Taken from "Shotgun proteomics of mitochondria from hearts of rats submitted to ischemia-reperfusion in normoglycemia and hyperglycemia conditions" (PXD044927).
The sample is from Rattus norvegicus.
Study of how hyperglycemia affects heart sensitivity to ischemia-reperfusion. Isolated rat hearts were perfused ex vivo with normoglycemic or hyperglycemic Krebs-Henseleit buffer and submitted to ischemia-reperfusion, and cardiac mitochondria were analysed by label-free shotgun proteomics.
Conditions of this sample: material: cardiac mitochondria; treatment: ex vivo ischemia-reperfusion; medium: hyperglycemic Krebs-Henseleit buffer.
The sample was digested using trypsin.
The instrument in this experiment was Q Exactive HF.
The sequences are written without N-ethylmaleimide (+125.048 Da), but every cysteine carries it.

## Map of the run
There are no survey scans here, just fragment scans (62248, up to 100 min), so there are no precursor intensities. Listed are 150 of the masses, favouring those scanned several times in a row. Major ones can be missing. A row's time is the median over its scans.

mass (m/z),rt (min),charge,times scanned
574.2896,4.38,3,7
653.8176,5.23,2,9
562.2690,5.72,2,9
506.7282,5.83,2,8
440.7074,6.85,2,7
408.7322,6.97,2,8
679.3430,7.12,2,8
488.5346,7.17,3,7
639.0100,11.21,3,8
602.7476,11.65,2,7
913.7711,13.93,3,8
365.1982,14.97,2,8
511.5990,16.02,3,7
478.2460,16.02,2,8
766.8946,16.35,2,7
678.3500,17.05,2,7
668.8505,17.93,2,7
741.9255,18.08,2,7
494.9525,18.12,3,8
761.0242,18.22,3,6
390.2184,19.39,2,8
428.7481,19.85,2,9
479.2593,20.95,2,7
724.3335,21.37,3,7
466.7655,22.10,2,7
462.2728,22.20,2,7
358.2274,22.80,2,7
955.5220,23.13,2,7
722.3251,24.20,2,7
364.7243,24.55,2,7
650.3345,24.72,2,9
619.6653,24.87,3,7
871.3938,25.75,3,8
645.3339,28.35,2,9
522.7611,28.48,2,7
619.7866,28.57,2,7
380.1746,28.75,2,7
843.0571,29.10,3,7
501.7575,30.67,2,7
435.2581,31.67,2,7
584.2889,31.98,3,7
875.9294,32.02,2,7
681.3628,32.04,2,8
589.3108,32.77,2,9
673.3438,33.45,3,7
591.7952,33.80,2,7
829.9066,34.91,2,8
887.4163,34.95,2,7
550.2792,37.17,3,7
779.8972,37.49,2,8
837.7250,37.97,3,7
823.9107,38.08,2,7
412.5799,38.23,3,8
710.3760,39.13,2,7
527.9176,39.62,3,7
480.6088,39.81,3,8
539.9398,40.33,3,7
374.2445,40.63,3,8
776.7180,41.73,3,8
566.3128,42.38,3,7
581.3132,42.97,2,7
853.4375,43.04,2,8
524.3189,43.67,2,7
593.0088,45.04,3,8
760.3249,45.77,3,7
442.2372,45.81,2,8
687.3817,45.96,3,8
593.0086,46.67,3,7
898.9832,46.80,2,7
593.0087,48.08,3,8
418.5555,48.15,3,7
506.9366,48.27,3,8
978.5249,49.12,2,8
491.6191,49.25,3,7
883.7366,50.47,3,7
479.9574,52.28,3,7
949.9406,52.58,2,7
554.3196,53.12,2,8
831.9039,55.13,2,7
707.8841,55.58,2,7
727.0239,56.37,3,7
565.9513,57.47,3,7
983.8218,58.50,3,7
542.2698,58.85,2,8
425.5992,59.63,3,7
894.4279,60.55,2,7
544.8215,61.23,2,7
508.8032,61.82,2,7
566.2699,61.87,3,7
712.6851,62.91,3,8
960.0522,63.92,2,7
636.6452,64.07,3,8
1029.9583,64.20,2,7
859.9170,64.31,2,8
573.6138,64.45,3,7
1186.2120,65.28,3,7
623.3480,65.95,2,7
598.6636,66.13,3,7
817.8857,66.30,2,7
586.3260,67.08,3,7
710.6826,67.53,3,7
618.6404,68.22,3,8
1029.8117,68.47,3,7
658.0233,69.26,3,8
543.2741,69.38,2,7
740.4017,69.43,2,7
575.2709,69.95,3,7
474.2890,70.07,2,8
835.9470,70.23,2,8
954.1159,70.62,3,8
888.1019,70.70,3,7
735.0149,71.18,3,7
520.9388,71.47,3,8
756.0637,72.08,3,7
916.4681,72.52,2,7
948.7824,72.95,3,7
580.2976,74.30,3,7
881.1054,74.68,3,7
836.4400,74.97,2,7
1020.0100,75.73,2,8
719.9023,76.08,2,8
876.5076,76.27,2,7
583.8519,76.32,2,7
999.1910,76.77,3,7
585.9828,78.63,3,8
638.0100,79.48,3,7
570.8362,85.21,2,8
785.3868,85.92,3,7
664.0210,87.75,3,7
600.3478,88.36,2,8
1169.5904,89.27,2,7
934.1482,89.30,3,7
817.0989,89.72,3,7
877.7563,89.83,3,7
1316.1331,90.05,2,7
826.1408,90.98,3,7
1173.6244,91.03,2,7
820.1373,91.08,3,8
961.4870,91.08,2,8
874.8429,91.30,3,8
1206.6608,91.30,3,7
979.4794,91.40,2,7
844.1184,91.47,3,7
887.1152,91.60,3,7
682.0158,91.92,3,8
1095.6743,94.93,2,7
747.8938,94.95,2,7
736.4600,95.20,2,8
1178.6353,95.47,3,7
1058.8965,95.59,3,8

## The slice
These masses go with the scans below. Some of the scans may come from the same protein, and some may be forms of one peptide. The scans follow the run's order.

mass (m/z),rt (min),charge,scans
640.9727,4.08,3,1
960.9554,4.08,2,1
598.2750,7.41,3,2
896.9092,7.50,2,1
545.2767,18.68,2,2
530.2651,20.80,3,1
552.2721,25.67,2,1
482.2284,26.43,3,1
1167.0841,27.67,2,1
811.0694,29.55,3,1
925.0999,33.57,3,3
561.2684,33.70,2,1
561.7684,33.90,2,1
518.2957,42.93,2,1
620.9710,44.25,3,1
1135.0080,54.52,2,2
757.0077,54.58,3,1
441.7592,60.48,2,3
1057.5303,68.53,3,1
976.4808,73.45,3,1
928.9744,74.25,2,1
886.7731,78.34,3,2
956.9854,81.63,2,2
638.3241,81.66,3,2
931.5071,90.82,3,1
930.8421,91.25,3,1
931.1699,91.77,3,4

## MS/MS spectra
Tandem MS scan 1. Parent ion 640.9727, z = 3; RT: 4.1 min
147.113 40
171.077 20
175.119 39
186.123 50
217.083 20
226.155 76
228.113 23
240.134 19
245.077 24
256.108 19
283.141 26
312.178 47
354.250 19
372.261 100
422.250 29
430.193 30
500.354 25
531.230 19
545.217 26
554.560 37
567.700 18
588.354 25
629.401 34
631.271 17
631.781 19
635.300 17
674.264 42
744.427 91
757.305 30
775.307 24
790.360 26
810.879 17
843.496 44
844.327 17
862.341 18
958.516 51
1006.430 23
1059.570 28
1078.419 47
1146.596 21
Peptide: DGKEDETSTDVDEKPKK
Confidence in the match: 99%
Protein: Monocarboxylate transporter 1 (Slc16a1, P53987)
Peak assignments: 372.261 = y3; 744.427 = y6; 226.155 = int(KP); 958.516 = y8; 186.123 = int(GK); 1078.419 = b10; 843.496 = y7; 674.264 = b6; 147.113 = y1; 629.401 = y5; 757.305 = b7-H2O; 430.193 = b4; 422.250 = y7++; 1059.570 = y9; 545.217 = b5; 283.141 = b3-H2O; 500.354 = y4; 245.077 = int(ED); 775.307 = b7; 1146.596 = y10; 217.083 = int(TD); 354.250 = y3-H2O; 862.341 = b8; 635.300 = prec-NH3+++; 810.879 = y14++; 844.327 = b8-H2O

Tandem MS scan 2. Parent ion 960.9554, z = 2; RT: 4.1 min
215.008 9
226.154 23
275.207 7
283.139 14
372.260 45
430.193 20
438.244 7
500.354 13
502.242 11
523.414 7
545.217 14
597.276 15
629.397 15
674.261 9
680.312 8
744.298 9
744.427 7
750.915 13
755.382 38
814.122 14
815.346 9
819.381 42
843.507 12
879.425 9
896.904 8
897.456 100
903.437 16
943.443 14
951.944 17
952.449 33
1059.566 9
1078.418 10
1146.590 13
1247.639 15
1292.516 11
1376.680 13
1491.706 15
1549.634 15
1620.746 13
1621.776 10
The same neutral mass as scan 1, at another charge and at about the same time. The peaks in common include scan 1's b10, y3, y4, y5, y6, y7, y9 and y10.
Peptide: DGKEDETSTDVDEKPKK
Confidence in the match: 99%
Protein: Monocarboxylate transporter 1 (Slc16a1, P53987)
Peak assignments: 372.260 = y3; 952.449 = prec-NH3++; 226.154 = int(KP); 430.193 = b4; 951.944 = prec-H2O++; 903.437 = y16++; 1247.639 = y11; 629.397 = y5; 1549.634 = b14; 1491.706 = y13; 283.139 = b3-H2O; 545.217 = b5; 1376.680 = y12; 1146.590 = y10; 1620.746 = y14; 500.354 = y4; 843.507 = y7; 1292.516 = b12; 1078.418 = b10; 1059.566 = y9; 815.346 = b15-NH3++; 674.261 = b6; 744.427 = y6; 275.207 = y2

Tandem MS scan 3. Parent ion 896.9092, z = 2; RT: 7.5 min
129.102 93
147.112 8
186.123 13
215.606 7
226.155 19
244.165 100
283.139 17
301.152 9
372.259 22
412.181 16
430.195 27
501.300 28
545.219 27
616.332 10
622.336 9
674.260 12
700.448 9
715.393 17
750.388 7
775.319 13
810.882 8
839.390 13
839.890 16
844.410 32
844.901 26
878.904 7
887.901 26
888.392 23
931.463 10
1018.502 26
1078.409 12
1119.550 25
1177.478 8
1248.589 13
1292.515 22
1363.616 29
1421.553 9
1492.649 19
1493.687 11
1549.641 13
Against scan 2, this peptide measures about 128.09 Da lighter. Shared peaks include that scan's b4, b5, b6, b10, b12 and b14. Moved by the same mass: that scan's y2 to 147.112 (y1 here), y3 to 244.165 (y2 here), y4 to 372.259 (y3 here), y5 to 501.300 (y4 here), y6 to 616.332 (y5 here).
Peptide: DGKEDETSTDVDEKPK
Confidence in the match: 99%
Protein: Monocarboxylate transporter 1 (Slc16a1, P53987)
Peak assignments: 244.165 = y2; 129.102 = y1-H2O; 1363.616 = y12; 501.300 = y4; 430.195 = b4; 545.219 = b5; 887.901 = prec-H2O++; 1018.502 = y9; 1119.550 = y10; 888.392 = prec-NH3++; 372.259 = y3; 1292.515 = b12; 1492.649 = y13; 226.155 = y2-H2O; 283.139 = b3-H2O; 715.393 = y6; 839.890 = y15++ iso1; 412.181 = b4-H2O; 1549.641 = b14; 775.319 = b7; 839.390 = y15++; 1248.589 = y11; 186.123 = int(GK); 674.260 = b6; 1078.409 = b10; 931.463 = y8; 616.332 = y5; 1421.553 = b13; 301.152 = b3; 1177.478 = b11; 147.112 = y1; 810.882 = y14++

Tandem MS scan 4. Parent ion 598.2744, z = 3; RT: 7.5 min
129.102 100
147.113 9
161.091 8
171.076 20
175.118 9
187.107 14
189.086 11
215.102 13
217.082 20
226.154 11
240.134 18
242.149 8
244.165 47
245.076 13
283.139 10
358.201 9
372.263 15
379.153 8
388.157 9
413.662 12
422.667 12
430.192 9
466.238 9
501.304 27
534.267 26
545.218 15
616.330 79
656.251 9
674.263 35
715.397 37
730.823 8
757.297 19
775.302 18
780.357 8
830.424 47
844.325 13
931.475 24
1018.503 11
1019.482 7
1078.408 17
Same neutral mass as scan 3, at another charge and at about the same time. The peaks in common include that scan's y1, y2, y3, y4, y5, y6, y8 and y9.
Peptide: DGKEDETSTDVDEKPK
Confidence in the match: 99%
Protein: Monocarboxylate transporter 1 (Slc16a1, P53987)
Peak assignments: 129.102 = y1-H2O; 616.330 = y5; 244.165 = y2; 830.424 = y7; 715.397 = y6; 674.263 = b6; 501.304 = y4; 931.475 = y8; 217.082 = int(TD); 171.076 = int(TS-H2O); 757.297 = b7-H2O; 775.302 = b7; 1078.408 = b10; 372.263 = y3; 545.218 = b5; 187.107 = int(DV-CO); 245.076 = int(ED); 844.325 = b8-H2O; 215.102 = int(DV); 422.667 = b8-H2O++; 226.154 = y2-H2O; 1018.503 = y9; 189.086 = int(TS); 283.139 = b3-H2O; 656.251 = b6-H2O; 358.201 = y6++; 147.113 = y1; 388.157 = b7++; 430.192 = b4; 466.238 = y8++; 161.091 = int(TS-CO); 242.149 = y4-H2O++; 379.153 = b7-H2O++

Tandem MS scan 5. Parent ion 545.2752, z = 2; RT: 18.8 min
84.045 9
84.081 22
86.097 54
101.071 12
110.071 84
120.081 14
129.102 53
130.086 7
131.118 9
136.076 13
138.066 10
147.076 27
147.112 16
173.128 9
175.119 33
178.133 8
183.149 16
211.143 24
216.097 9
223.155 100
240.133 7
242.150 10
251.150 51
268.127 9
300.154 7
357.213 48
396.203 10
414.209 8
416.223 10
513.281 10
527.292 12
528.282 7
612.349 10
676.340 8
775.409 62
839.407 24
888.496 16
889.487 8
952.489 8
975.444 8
Peptide: HIYLM[Oxidation]PSGR
Confidence in the match: 90%
Protein: Aspartate aminotransferase, cytoplasmic (Got1, P13221)
Peak assignments: 223.155 = a2; 110.071 = Imm-H; 775.409 = y7-CH4SO; 86.097 = Imm-L/I; 251.150 = b2; 175.119 = y1; 839.407 = y7; 888.496 = y8-CH4SO; 136.076 = Imm-Y; 527.292 = b4; 513.281 = prec-CH4SO++; 416.223 = y4; 396.203 = b3-H2O; 676.340 = y6; 414.209 = b3; 952.489 = y8

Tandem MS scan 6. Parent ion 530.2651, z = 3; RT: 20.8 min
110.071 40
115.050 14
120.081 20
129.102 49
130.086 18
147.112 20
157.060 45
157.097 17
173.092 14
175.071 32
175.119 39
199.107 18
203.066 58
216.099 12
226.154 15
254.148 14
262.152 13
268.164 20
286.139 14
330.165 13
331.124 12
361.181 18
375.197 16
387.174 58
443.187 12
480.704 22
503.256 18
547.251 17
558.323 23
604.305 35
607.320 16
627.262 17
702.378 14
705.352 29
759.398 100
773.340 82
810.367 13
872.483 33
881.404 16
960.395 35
Peptide: SDANTDLIGGSPKGEK
Confidence in the match: 90%
Protein: Monocarboxylate transporter 1 (Slc16a1, P53987)
Peak assignments: 759.398 = y8; 203.066 = b2; 129.102 = y1-H2O; 872.483 = y9; 175.071 = a2; 558.323 = y5; 147.112 = y1; 130.086 = y1-NH3; 702.378 = y7; 330.165 = int(TDL); 331.124 = int(NTD)

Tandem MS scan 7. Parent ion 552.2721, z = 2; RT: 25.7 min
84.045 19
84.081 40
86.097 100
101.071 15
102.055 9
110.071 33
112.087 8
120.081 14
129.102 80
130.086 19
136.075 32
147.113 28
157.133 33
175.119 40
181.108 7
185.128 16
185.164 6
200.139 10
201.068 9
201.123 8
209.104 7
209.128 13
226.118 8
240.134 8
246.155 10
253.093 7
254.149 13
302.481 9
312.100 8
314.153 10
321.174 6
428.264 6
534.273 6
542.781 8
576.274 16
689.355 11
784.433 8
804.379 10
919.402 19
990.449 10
Peptide: LADDLSNEAR
Confidence in the match: 99%
Protein: Magnesium transporter MRS2 homolog, mitochondrial (Mrs2, Q9ET09)
Peak assignments: 86.097 = Imm-L/I; 175.119 = y1; 157.133 = a2; 84.045 = Imm-E-H2O; 919.402 = y8; 576.274 = y5; 185.128 = b2; 689.355 = y6; 990.449 = y9; 246.155 = y2; 804.379 = y7; 102.055 = Imm-E; 112.087 = Imm-R-NH3

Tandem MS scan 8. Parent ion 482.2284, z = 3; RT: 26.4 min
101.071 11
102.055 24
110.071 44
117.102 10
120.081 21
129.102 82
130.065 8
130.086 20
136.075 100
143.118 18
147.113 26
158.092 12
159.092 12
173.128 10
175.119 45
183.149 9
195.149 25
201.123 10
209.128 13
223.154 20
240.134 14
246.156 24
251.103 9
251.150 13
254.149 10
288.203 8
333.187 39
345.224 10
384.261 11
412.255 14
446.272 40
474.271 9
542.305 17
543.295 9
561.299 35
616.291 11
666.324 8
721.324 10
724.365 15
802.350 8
Peptide: EKYNADYDLSAR
Confidence in the match: 99%
Protein: Metaxin-1 (Mtx1, A0A0G2JU49)
Peak assignments: 136.075 = Imm-Y; 175.119 = y1; 446.272 = y4; 333.187 = y3; 561.299 = y5; 102.055 = a1; 246.156 = y2; 724.365 = y6; 240.134 = b2-H2O; 158.092 = y1-NH3; 201.123 = int(LS); 173.128 = int(LS-CO)

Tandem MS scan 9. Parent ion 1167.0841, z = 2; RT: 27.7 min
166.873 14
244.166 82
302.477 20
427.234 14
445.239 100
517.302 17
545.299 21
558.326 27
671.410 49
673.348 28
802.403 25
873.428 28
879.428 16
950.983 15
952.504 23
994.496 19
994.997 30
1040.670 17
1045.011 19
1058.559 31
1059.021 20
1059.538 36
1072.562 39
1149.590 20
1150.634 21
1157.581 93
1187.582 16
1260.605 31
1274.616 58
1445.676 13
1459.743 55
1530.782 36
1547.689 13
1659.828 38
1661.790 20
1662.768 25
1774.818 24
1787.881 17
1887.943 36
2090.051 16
Peptide: SKESLQEAGKSDANTDLIGGSPK with an M+1 precursor
Confidence in the match: 99%
Protein: Monocarboxylate transporter 1 (Slc16a1, P53987)
Peak assignments: 445.239 = y5; 1157.581 = prec-H2O++; 244.166 = y2; 1274.616 = y13; 1459.743 = y15; 671.410 = y7; 1072.562 = y11; 1659.828 = y17; 1530.782 = y16; 1887.943 = b18; 1058.559 = b10; 1260.605 = b12; 994.997 = y20++ iso1; 873.428 = b8; 673.348 = b6; 558.326 = y6; 802.403 = b7; 1774.818 = b17; 545.299 = b5; 1661.790 = b16; 1059.021 = y21++; 1045.011 = b21++; 994.496 = y20++; 517.302 = a5; 1787.881 = y18; 1187.582 = y12; 879.428 = b17-NH3++; 950.983 = y19++; 427.234 = y5-H2O; 1445.676 = b14

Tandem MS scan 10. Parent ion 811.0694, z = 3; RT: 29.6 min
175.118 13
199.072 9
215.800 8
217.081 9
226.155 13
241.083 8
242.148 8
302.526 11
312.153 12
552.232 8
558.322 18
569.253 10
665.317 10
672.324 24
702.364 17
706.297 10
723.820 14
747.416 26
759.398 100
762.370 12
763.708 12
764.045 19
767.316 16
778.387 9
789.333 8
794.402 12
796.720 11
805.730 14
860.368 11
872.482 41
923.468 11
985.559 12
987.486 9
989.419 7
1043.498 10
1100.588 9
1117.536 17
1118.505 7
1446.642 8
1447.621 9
Relative to scan 6, the neutral mass is about 842.41 Da heavier. Shared peaks include scan 6's y5, y8 and y9.
Peptide: ESLQEAGKSDANTDLIGGSPKGEK
Confidence in the match: 90%
Protein: Monocarboxylate transporter 1 (Slc16a1, P53987)
Peak assignments: 759.398 = y8; 872.482 = y9; 558.322 = y5; 723.820 = b14++; 226.155 = int(PK); 312.153 = b3-H2O; 985.559 = y10; 569.253 = b5-H2O; 1100.588 = y11; 987.486 = y20++; 199.072 = b2-H2O; 217.081 = b2; 1446.642 = b14; 242.148 = int(LQ)

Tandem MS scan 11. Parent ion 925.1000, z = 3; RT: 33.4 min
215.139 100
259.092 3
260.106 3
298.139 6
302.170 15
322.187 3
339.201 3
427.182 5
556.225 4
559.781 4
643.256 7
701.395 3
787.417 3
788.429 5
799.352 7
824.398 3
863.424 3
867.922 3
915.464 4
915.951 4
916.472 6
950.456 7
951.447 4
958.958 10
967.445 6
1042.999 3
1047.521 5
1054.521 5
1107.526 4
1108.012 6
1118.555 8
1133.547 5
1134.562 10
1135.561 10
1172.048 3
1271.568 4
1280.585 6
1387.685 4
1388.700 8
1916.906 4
Peptide: KTM[Oxidation]KETQSPAPLQNSSGDPAEEESPV
Confidence in the match: 90%
Protein: Monocarboxylate transporter 1 (Slc16a1, P53987)
Peak assignments: 215.139 = y2; 302.170 = y3; 958.958 = b18++; 1118.555 = b10; 950.456 = b8; 643.256 = int(PAEEES); 298.139 = int(PAE); 427.182 = int(PAEE); 1047.521 = b9; 1107.526 = b21++; 1271.568 = b24-NH3++; 556.225 = int(PAEEE); 1916.906 = b18; 559.781 = b10++; 259.092 = int(EE); 1042.999 = b20++; 339.201 = int(PLQ); 1172.048 = b22++; 863.424 = b7

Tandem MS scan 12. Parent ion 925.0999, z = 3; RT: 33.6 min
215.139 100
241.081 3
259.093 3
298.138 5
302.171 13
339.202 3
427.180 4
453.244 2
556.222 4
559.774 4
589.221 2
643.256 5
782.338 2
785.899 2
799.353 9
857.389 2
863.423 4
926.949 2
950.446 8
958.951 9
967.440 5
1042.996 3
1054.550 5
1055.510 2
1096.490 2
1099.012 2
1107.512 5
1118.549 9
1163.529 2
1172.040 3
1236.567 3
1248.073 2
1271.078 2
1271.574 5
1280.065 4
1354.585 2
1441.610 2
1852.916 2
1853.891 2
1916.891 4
The same precursor as scan 11 and at about the same time. The peaks in common include that scan's b10++, b18, b18++, b20++, b21++, b22++, y2 and y3.
Peptide: KTM[Oxidation]KETQSPAPLQNSSGDPAEEESPV
Confidence in the match: 90%
Protein: Monocarboxylate transporter 1 (Slc16a1, P53987)
Peak assignments: 215.139 = y2; 302.171 = y3; 958.951 = b18++; 1118.549 = b10; 950.446 = b8; 298.138 = int(PAE); 643.256 = int(PAEEES); 1271.574 = b24-NH3++; 1107.512 = b21++; 1054.550 = b10-CH4SO; 556.222 = int(PAEEE); 1280.065 = b24++; 427.180 = int(PAEE); 559.774 = b10++; 1916.891 = b18; 863.423 = b7; 339.202 = int(PLQ); 241.081 = int(EE-H2O); 1042.996 = b20++; 1236.567 = b23++; 1172.040 = b22++; 259.093 = int(EE); 453.244 = int(PLQN); 857.389 = y8; 1271.078 = b24-H2O++; 1163.529 = b22-NH3++; 1099.012 = b21-NH3++; 785.899 = b14++

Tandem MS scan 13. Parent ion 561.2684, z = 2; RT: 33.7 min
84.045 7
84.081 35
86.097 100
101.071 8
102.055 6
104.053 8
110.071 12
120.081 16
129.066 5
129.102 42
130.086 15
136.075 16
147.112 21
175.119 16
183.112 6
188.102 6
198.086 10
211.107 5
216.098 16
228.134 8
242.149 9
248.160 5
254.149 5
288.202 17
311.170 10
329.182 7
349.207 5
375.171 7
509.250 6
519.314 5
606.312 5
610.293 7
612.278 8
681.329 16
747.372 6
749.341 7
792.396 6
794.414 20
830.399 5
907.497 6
Peptide: INM[Oxidation]CGLTTK
Confidence in the match: 99%
Protein: Aspartate aminotransferase, cytoplasmic (Got1, P13221)
Peak assignments: 86.097 = Imm-L/I; 129.102 = y1-H2O; 84.081 = Imm-K-NH3; 147.112 = y1; 130.086 = y1-NH3; 311.170 = b3-CH4SO; 104.053 = Imm-M; 228.134 = b2; 375.171 = b3; 747.372 = y6; 248.160 = y2; 349.207 = y3; 519.314 = y5; 211.107 = b2-NH3
Apparently also in the isolation window: NTIIATGGYGR (2+, m/z 561.80): 175.119 = y1; 216.098 = b2; 329.182 = b3; 509.250 = y5; 610.293 = y6; 681.329 = y7; 794.414 = y8; 907.497 = y9

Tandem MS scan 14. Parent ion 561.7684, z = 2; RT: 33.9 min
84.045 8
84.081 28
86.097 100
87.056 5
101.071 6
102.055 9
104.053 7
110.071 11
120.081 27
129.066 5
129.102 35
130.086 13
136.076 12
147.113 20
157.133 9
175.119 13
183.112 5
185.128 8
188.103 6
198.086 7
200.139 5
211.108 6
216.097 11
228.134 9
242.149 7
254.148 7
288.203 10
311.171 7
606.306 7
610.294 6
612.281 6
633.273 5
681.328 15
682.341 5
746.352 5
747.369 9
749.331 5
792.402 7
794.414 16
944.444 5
Peptide: INM[Oxidation]CGLTTK with an M+1 precursor
Confidence in the match: 55%
Protein: Aspartate aminotransferase, cytoplasmic (Got1, P13221), if the peptide is right
Peak assignments: 86.097 = Imm-L/I; 129.102 = y1-H2O; 84.081 = Imm-K-NH3; 147.113 = y1; 130.086 = y1-NH3; 228.134 = b2; 747.369 = y6; 311.171 = b3-CH4SO; 104.053 = Imm-M; 211.108 = b2-NH3; 200.139 = a2; 87.056 = Imm-N; 944.444 = y8-CH4SO

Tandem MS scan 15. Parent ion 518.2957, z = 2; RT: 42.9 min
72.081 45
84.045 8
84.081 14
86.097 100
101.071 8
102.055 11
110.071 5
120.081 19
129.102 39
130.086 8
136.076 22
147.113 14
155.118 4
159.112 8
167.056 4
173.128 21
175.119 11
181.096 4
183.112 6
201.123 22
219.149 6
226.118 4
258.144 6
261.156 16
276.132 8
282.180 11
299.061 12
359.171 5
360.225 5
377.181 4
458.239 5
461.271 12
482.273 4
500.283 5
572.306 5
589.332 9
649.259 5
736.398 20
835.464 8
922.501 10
Peptide: LSVFQTVNK
Confidence in the match: 99%
Protein: Monocarboxylate transporter 1 (Slc16a1, P53987)
Peak assignments: 86.097 = Imm-L/I; 72.081 = Imm-V; 129.102 = y1-H2O; 201.123 = b2; 173.128 = a2; 736.398 = y6; 120.081 = Imm-F; 261.156 = y2; 147.113 = y1; 84.081 = Imm-K-NH3; 461.271 = y4; 282.180 = b3-H2O; 922.501 = y8; 589.332 = y5; 101.071 = Imm-Q; 835.464 = y7; 276.132 = int(FQ); 130.086 = y1-NH3; 84.045 = Imm-Q-NH3; 183.112 = b2-H2O; 572.306 = y5-NH3; 360.225 = y3; 359.171 = int(FQT-H2O); 377.181 = int(FQT)

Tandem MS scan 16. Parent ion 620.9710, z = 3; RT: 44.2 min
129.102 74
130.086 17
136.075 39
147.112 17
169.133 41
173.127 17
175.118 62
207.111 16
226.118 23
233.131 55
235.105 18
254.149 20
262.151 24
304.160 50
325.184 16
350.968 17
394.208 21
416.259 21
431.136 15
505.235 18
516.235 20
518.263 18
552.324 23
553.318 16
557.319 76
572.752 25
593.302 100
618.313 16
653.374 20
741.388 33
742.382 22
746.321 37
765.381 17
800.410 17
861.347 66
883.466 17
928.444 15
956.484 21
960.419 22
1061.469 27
Peptide: ARVPQTFTVDCSQAGR
Confidence in the match: 99%
Protein: Filamin-C (Flnc, D3ZHA0)
Peak assignments: 861.347 = y7; 175.118 = y1; 746.321 = y6; 1061.469 = y9; 552.324 = b5; 960.419 = y8; 653.374 = b6; 518.263 = y5; 883.466 = b8-H2O; 325.184 = int(VPQ)

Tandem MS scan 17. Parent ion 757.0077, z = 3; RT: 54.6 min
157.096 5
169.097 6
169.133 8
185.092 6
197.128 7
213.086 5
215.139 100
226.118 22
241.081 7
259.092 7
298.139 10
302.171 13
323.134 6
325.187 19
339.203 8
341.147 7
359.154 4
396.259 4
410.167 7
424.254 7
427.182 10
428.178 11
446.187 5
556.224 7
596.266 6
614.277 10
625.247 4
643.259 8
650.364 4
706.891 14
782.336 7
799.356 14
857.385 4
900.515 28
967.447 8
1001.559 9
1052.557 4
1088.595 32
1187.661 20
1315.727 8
Against scan 12, the neutral mass is about 504.28 Da lighter. Recurring here: scan 12's y2, y3 and y8. Shifted by that mass: scan 12's b7 to 359.154 (b3 here), b10 to 614.277 (b6 here).
Peptide: ETQSPAPLQNSSGDPAEEESPV
Confidence in the match: 90%
Protein: Monocarboxylate transporter 1 (Slc16a1, P53987)
Peak assignments: 215.139 = y2; 302.171 = y3; 428.178 = b4-H2O; 614.277 = b6; 427.182 = int(PAEE); 298.139 = int(PAE); 339.203 = int(PLQ); 643.259 = int(PAEEES); 556.224 = int(PAEEE); 341.147 = b3-H2O; 596.266 = b6-H2O; 446.187 = b4; 213.086 = b2-H2O; 359.154 = b3; 857.385 = y8
Apparently also in the isolation window: VPQVSTPTLVEVSR (2+, m/z 756.43): 197.128 = b2; 325.187 = b3; 424.254 = b4; 900.515 = y8; 1001.559 = y9; 1088.595 = y10; 1187.661 = y11; 1315.727 = y12

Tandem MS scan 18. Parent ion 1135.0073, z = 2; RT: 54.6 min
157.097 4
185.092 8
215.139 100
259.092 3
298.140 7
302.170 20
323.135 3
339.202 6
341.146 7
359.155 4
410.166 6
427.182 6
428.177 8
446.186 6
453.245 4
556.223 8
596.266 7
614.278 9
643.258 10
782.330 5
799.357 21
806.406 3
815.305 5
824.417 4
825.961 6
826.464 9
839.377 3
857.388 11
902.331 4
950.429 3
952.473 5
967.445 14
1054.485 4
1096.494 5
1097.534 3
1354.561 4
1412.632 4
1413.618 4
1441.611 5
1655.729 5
Same neutral mass as scan 17, in a different charge state and at about the same time. The peaks in common include that scan's b3, b4, b6, y2, y3 and y8.
Peptide: ETQSPAPLQNSSGDPAEEESPV
Confidence in the match: 90%
Protein: Monocarboxylate transporter 1 (Slc16a1, P53987)
Peak assignments: 215.139 = y2; 302.170 = y3; 857.388 = y8; 643.258 = int(PAEEES); 614.278 = b6; 428.177 = b4-H2O; 556.223 = int(PAEEE); 185.092 = int(SP); 596.266 = b6-H2O; 298.140 = int(PAE); 341.146 = b3-H2O; 339.202 = int(PLQ); 427.182 = int(PAEE); 446.186 = b4; 1655.729 = y16; 952.473 = b9; 1412.632 = b14; 824.417 = b8; 453.245 = int(PLQN); 157.097 = int(SP-CO); 359.155 = b3; 839.377 = y8-H2O; 806.406 = b8-H2O; 259.092 = int(EE)

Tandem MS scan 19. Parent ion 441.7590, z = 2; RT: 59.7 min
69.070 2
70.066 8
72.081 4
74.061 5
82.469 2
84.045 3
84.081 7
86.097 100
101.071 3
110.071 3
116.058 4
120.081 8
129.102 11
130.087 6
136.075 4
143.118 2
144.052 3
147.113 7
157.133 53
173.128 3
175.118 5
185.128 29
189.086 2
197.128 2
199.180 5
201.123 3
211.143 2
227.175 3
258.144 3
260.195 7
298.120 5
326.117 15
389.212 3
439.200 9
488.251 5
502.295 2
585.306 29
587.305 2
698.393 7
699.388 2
Peptide: AIIPCIK
Confidence in the match: 65%
Also possible: AILPCIK - 30%
I/L variants: identical fragment masses.
Protein: Eukaryotic initiation factor 4A-II (Eif4a2, Q5RKI1)
Peak assignments, assuming the first: 86.097 = Imm-L/I; 157.133 = a2; 585.306 = y4; 185.128 = b2; 326.117 = int(PC); 129.102 = y1-H2O; 439.200 = int(IPC); 70.066 = Imm-P; 84.081 = Imm-K-NH3; 147.113 = y1; 698.393 = y5; 260.195 = y2; 130.087 = y1-NH3; 298.120 = int(PC-CO); 488.251 = y3; 199.180 = int(II-CO); 227.175 = int(II); 211.143 = int(IP)

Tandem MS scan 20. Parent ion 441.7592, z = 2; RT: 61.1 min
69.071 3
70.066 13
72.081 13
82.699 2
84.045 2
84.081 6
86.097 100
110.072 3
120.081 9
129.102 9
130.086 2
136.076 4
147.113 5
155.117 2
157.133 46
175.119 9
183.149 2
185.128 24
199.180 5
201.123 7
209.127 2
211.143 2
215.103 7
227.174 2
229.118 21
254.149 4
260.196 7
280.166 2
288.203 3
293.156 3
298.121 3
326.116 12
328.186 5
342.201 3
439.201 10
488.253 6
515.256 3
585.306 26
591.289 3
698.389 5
Peptide: AIIPCIK
Confidence in the match: 65%
Also possible: AILPCIK - 30%
I/L variants: identical fragment masses.
Protein: Eukaryotic initiation factor 4A-II (Eif4a2, Q5RKI1)
Peak assignments, assuming the first: 86.097 = Imm-L/I; 157.133 = a2; 585.306 = y4; 185.128 = b2; 70.066 = Imm-P; 326.116 = int(PC); 439.201 = int(IPC); 129.102 = y1-H2O; 260.196 = y2; 488.253 = y3; 84.081 = Imm-K-NH3; 698.389 = y5; 199.180 = int(II-CO); 147.113 = y1; 298.121 = int(PC-CO); 293.156 = y4++; 130.086 = y1-NH3; 211.143 = int(IP); 183.149 = int(IP-CO); 227.174 = int(II)

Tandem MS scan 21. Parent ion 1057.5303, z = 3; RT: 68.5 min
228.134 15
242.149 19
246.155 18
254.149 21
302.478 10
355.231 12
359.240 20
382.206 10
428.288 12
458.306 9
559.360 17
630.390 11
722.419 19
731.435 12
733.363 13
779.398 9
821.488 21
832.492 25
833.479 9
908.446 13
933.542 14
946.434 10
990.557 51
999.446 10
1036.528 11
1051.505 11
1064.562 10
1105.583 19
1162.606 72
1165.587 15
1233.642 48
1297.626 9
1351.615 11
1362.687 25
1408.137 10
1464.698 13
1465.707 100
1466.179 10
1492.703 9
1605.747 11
Peptide: LQLLCGEHRLESEEELEKELYQEAR with an M+1 precursor
Confidence in the match: 90%
Protein: Metaxin-1 (Mtx1, A0A0G2JU49)
Peak assignments: 242.149 = b2; 246.155 = y2; 1165.587 = y9; 908.446 = y7; 1464.698 = y23++; 355.231 = b3; 1036.528 = y8; 1351.615 = y21++; 1051.505 = prec-NH3+++; 1408.137 = y22++; 946.434 = b15++; 779.398 = y6

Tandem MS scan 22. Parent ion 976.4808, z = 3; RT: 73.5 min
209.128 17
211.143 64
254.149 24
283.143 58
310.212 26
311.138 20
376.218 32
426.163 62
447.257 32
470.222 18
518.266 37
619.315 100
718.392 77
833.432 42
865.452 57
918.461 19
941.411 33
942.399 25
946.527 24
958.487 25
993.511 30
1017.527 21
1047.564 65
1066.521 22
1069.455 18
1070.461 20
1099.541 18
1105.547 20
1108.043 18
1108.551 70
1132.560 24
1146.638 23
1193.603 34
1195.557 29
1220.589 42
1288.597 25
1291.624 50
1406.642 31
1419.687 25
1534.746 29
Peptide: not identified

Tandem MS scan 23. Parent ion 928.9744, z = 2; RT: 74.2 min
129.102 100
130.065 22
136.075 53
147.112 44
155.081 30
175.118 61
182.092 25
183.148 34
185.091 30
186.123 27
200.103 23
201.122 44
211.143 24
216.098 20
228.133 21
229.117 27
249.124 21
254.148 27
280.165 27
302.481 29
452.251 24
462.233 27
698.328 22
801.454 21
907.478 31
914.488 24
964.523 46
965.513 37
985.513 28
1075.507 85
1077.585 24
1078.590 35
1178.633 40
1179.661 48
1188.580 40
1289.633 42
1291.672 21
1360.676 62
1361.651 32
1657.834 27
Peptide: QAPSIATIGSTCDLNLK
Confidence in the match: 90%
Protein: Filamin-C (Flnc, D3ZHA0)
Peak assignments: 129.102 = y1-H2O; 1075.507 = y9; 1360.676 = y12; 147.112 = y1; 1289.633 = y11; 1188.580 = y10; 1657.834 = y15; 182.092 = b2-H2O; 200.103 = b2

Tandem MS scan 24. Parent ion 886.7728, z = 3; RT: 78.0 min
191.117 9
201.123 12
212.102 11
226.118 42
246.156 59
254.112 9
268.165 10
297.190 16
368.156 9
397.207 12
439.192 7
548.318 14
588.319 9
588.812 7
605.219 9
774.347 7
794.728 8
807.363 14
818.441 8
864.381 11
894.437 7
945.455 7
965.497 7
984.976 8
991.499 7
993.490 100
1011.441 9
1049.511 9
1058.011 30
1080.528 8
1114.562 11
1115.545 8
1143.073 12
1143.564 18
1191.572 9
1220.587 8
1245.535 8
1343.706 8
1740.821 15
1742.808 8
Peptide: AFGPGLEPTGCIVDRPAEFTIDAR with an M+1 precursor
Confidence in the match: 90%
Protein: Filamin-C (Flnc, D3ZHA0)
Peak assignments: 993.490 = y17++; 246.156 = y2; 1058.011 = y18++; 397.207 = int(PGLE); 1143.073 = y20++; 212.102 = int(GPG); 1114.562 = y19++; 268.165 = int(PGL); 1049.511 = y18-NH3++; 191.117 = a2; 588.319 = y10++; 1191.572 = y21++; 984.976 = y17-NH3++; 794.728 = y21+++; 894.437 = y15++

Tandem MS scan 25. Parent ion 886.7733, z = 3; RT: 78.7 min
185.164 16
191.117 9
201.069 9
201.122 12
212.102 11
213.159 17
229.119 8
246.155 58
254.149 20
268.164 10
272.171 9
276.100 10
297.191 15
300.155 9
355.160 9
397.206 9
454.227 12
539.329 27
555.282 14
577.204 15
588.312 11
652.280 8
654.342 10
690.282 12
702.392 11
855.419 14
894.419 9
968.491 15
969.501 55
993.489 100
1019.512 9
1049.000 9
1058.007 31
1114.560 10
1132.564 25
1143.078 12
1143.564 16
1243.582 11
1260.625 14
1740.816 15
Peptide: AFGPGLEPTGCIVDRPAEFTIDAR with an M+1 precursor
Confidence in the match: 90%
Protein: Filamin-C (Flnc, D3ZHA0)
Peak assignments: 993.489 = y17++; 246.155 = y2; 1058.007 = y18++; 1143.078 = y20++; 212.102 = int(GPG); 588.312 = y10++; 268.164 = int(PGL); 1114.560 = y19++; 397.206 = int(PGLE); 1049.000 = y18-H2O++; 191.117 = a2; 300.155 = int(GLE); 1019.512 = y9

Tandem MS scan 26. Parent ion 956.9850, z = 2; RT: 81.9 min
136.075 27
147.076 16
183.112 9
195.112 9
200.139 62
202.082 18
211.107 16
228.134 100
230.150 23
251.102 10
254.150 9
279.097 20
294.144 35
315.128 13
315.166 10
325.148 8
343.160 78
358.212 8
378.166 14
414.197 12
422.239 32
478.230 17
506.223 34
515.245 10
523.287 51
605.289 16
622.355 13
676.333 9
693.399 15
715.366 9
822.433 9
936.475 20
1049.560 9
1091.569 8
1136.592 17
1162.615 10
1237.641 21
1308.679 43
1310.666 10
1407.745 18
Peptide: NLDYVATSINEAVTKFQ
Confidence in the match: 99%
Protein: Aspartate aminotransferase, cytoplasmic (Got1, P13221)
Peak assignments: 228.134 = b2; 343.160 = b3; 200.139 = a2; 523.287 = y4; 1308.679 = y12; 294.144 = y2; 506.223 = b4; 422.239 = y3; 136.075 = Imm-Y; 230.150 = int(TK); 1237.641 = y11; 279.097 = int(DY); 936.475 = y8; 1407.745 = y13; 1136.592 = y10; 478.230 = a4; 147.076 = y1; 605.289 = b5; 211.107 = b2-NH3; 378.166 = int(DYV); 315.128 = int(NEA); 622.355 = y5; 414.197 = int(NEAV); 315.166 = a3; 251.102 = int(DY-CO); 1049.560 = y9; 676.333 = b6; 822.433 = y7; 325.148 = b3-H2O

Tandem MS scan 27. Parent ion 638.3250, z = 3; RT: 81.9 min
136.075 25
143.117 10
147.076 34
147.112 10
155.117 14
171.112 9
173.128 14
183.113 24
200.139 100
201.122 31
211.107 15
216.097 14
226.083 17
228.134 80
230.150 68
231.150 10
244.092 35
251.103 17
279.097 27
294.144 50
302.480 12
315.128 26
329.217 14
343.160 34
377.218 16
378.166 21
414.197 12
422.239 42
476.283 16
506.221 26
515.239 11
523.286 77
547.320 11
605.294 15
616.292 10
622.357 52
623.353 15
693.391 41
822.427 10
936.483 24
The same neutral mass as scan 26, in a different charge state and at about the same time. Recurring here: scan 26's b5, y1, y2, y3, y4, y5, y7 and y8.
Peptide: NLDYVATSINEAVTKFQ
Confidence in the match: 99%
Protein: Aspartate aminotransferase, cytoplasmic (Got1, P13221)
Peak assignments: 200.139 = a2; 228.134 = b2; 523.286 = y4; 230.150 = int(TK); 622.357 = y5; 294.144 = y2; 422.239 = y3; 693.391 = y6; 244.092 = int(NE); 343.160 = b3; 147.076 = y1; 201.122 = int(SI); 279.097 = int(DY); 315.128 = int(NEA); 506.221 = b4; 136.075 = Imm-Y; 183.113 = int(SI-H2O); 936.483 = y8; 378.166 = int(DYV); 251.103 = int(DY-CO); 226.083 = int(NE-H2O); 476.283 = int(VTKF); 377.218 = int(TKF); 605.294 = b5; 211.107 = b2-NH3; 329.217 = int(VTK); 216.097 = int(NE-CO); 173.128 = int(SI-CO); 414.197 = int(NEAV); 143.117 = int(VA-CO); 822.427 = y7; 171.112 = int(VA)

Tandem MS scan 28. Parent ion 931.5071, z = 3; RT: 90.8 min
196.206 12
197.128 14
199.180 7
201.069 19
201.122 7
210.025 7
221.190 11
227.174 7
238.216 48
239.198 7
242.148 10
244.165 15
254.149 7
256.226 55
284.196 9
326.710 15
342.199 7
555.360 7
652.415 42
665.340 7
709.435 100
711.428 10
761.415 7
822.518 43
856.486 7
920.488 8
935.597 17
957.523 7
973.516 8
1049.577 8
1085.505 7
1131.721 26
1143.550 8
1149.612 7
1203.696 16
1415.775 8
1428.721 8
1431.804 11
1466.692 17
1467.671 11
Peptide: FSSAVGLVTIVECCPVLLGPPLLGR with an M+2 precursor
Confidence in the match: 90%
Protein: Monocarboxylate transporter 1 (Slc16a1, P53987)
Peak assignments: 709.435 = y7; 822.518 = y8; 652.415 = y6; 1131.721 = y11; 935.597 = y9; 326.710 = y6++; 197.128 = int(PV); 284.196 = int(LLG); 201.122 = int(VT); 199.180 = int(LL-CO); 227.174 = int(LL); 342.199 = int(IVE); 555.360 = y5; 761.415 = b8

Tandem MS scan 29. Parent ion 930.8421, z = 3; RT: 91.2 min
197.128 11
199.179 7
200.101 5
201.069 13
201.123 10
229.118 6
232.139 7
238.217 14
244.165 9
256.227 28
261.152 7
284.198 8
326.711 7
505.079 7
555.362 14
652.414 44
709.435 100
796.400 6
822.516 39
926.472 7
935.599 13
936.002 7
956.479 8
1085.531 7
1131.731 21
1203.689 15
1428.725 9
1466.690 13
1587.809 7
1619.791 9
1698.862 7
Peptide: FSSAVGLVTIVECCPVLLGPPLLGR
Confidence in the match: 90%
Protein: Monocarboxylate transporter 1 (Slc16a1, P53987)
Peak assignments: 709.435 = y7; 652.414 = y6; 822.516 = y8; 1131.731 = y11; 555.362 = y5; 935.599 = y9; 197.128 = int(PV); 201.123 = int(VT); 284.198 = int(LLG); 326.711 = y6++; 232.139 = y2; 1698.862 = y14-H2O; 1587.809 = y13; 229.118 = int(VE)

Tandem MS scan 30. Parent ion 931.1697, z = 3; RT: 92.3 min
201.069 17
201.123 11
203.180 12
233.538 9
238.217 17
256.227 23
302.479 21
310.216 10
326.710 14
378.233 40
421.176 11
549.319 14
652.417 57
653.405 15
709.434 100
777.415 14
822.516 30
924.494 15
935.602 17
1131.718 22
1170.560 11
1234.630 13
Peptide: FSSAVGLVTIVECCPVLLGPPLLGR with an M+1 precursor
Confidence in the match: 60%
Protein: Monocarboxylate transporter 1 (Slc16a1, P53987), if the peptide is right
Peak assignments: 709.434 = y7; 652.417 = y6; 822.516 = y8; 1131.718 = y11; 935.602 = y9; 326.710 = y6++; 201.123 = int(VT)

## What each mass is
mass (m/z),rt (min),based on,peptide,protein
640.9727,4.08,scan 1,DGKEDETSTDVDEKPKK,Slc16a1
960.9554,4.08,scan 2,DGKEDETSTDVDEKPKK,Slc16a1
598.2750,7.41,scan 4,DGKEDETSTDVDEKPK,Slc16a1
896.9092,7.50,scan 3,DGKEDETSTDVDEKPK,Slc16a1
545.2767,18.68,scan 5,HIYLM[Oxidation]PSGR,Got1
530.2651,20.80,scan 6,SDANTDLIGGSPKGEK,Slc16a1
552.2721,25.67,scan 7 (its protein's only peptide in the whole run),LADDLSNEAR,Mrs2 (rests on one peptide)
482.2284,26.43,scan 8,EKYNADYDLSAR,Mtx1
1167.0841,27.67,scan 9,SKESLQEAGKSDANTDLIGGSPK with an M+1 precursor,Slc16a1
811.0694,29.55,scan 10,ESLQEAGKSDANTDLIGGSPKGEK,Slc16a1
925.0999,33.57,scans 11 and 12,KTM[Oxidation]KETQSPAPLQNSSGDPAEEESPV,Slc16a1
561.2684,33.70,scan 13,INM[Oxidation]CGLTTK,Got1
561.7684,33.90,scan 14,INM[Oxidation]CGLTTK with an M+1 precursor (uncertain),"Got1, if the peptide is right"
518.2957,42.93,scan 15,LSVFQTVNK,Slc16a1
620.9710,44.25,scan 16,ARVPQTFTVDCSQAGR,Flnc
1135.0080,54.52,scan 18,ETQSPAPLQNSSGDPAEEESPV,Slc16a1
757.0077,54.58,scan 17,ETQSPAPLQNSSGDPAEEESPV,Slc16a1
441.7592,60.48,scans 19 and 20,AIIPCIK (I or L uncertain),Eif4a2
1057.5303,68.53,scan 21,LQLLCGEHRLESEEELEKELYQEAR with an M+1 precursor,Mtx1
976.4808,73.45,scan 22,unassigned,-
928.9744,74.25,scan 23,QAPSIATIGSTCDLNLK,Flnc
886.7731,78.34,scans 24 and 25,AFGPGLEPTGCIVDRPAEFTIDAR with an M+1 precursor,Flnc
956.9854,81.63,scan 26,NLDYVATSINEAVTKFQ,Got1
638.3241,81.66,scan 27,NLDYVATSINEAVTKFQ,Got1
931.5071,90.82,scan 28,FSSAVGLVTIVECCPVLLGPPLLGR with an M+2 precursor,Slc16a1
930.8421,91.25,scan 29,FSSAVGLVTIVECCPVLLGPPLLGR,Slc16a1
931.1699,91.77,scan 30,FSSAVGLVTIVECCPVLLGPPLLGR with an M+1 precursor (uncertain),"Slc16a1, if the peptide is right"

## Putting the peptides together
- Scans 1, 2, 3, 4, 6, 9, 10, 11, 12, 15, 17, 18, 28 and 29: 9 peptides of Monocarboxylate transporter 1 (Slc16a1, P53987). These scans cover residues 210-244, 380-404 and 453-494 of its 494 residues. Scan 30 may belong here too.
- Scans 5, 13, 26 and 27: 3 peptides of Aspartate aminotransferase, cytoplasmic (Got1, P13221). These scans cover residues 379-413 of its 413 residues. Scan 14 may belong here too.
- Scans 8 and 21: 2 peptides of Metaxin-1 (Mtx1, A0A0G2JU49). These scans cover residues 231-242 and 305-329 of its 472 residues.
- Scans 16, 23, 24 and 25: 3 peptides of Filamin-C (Flnc, D3ZHA0). These scans cover residues 673-696, 1460-1475 and 2144-2160 of its 2726 residues.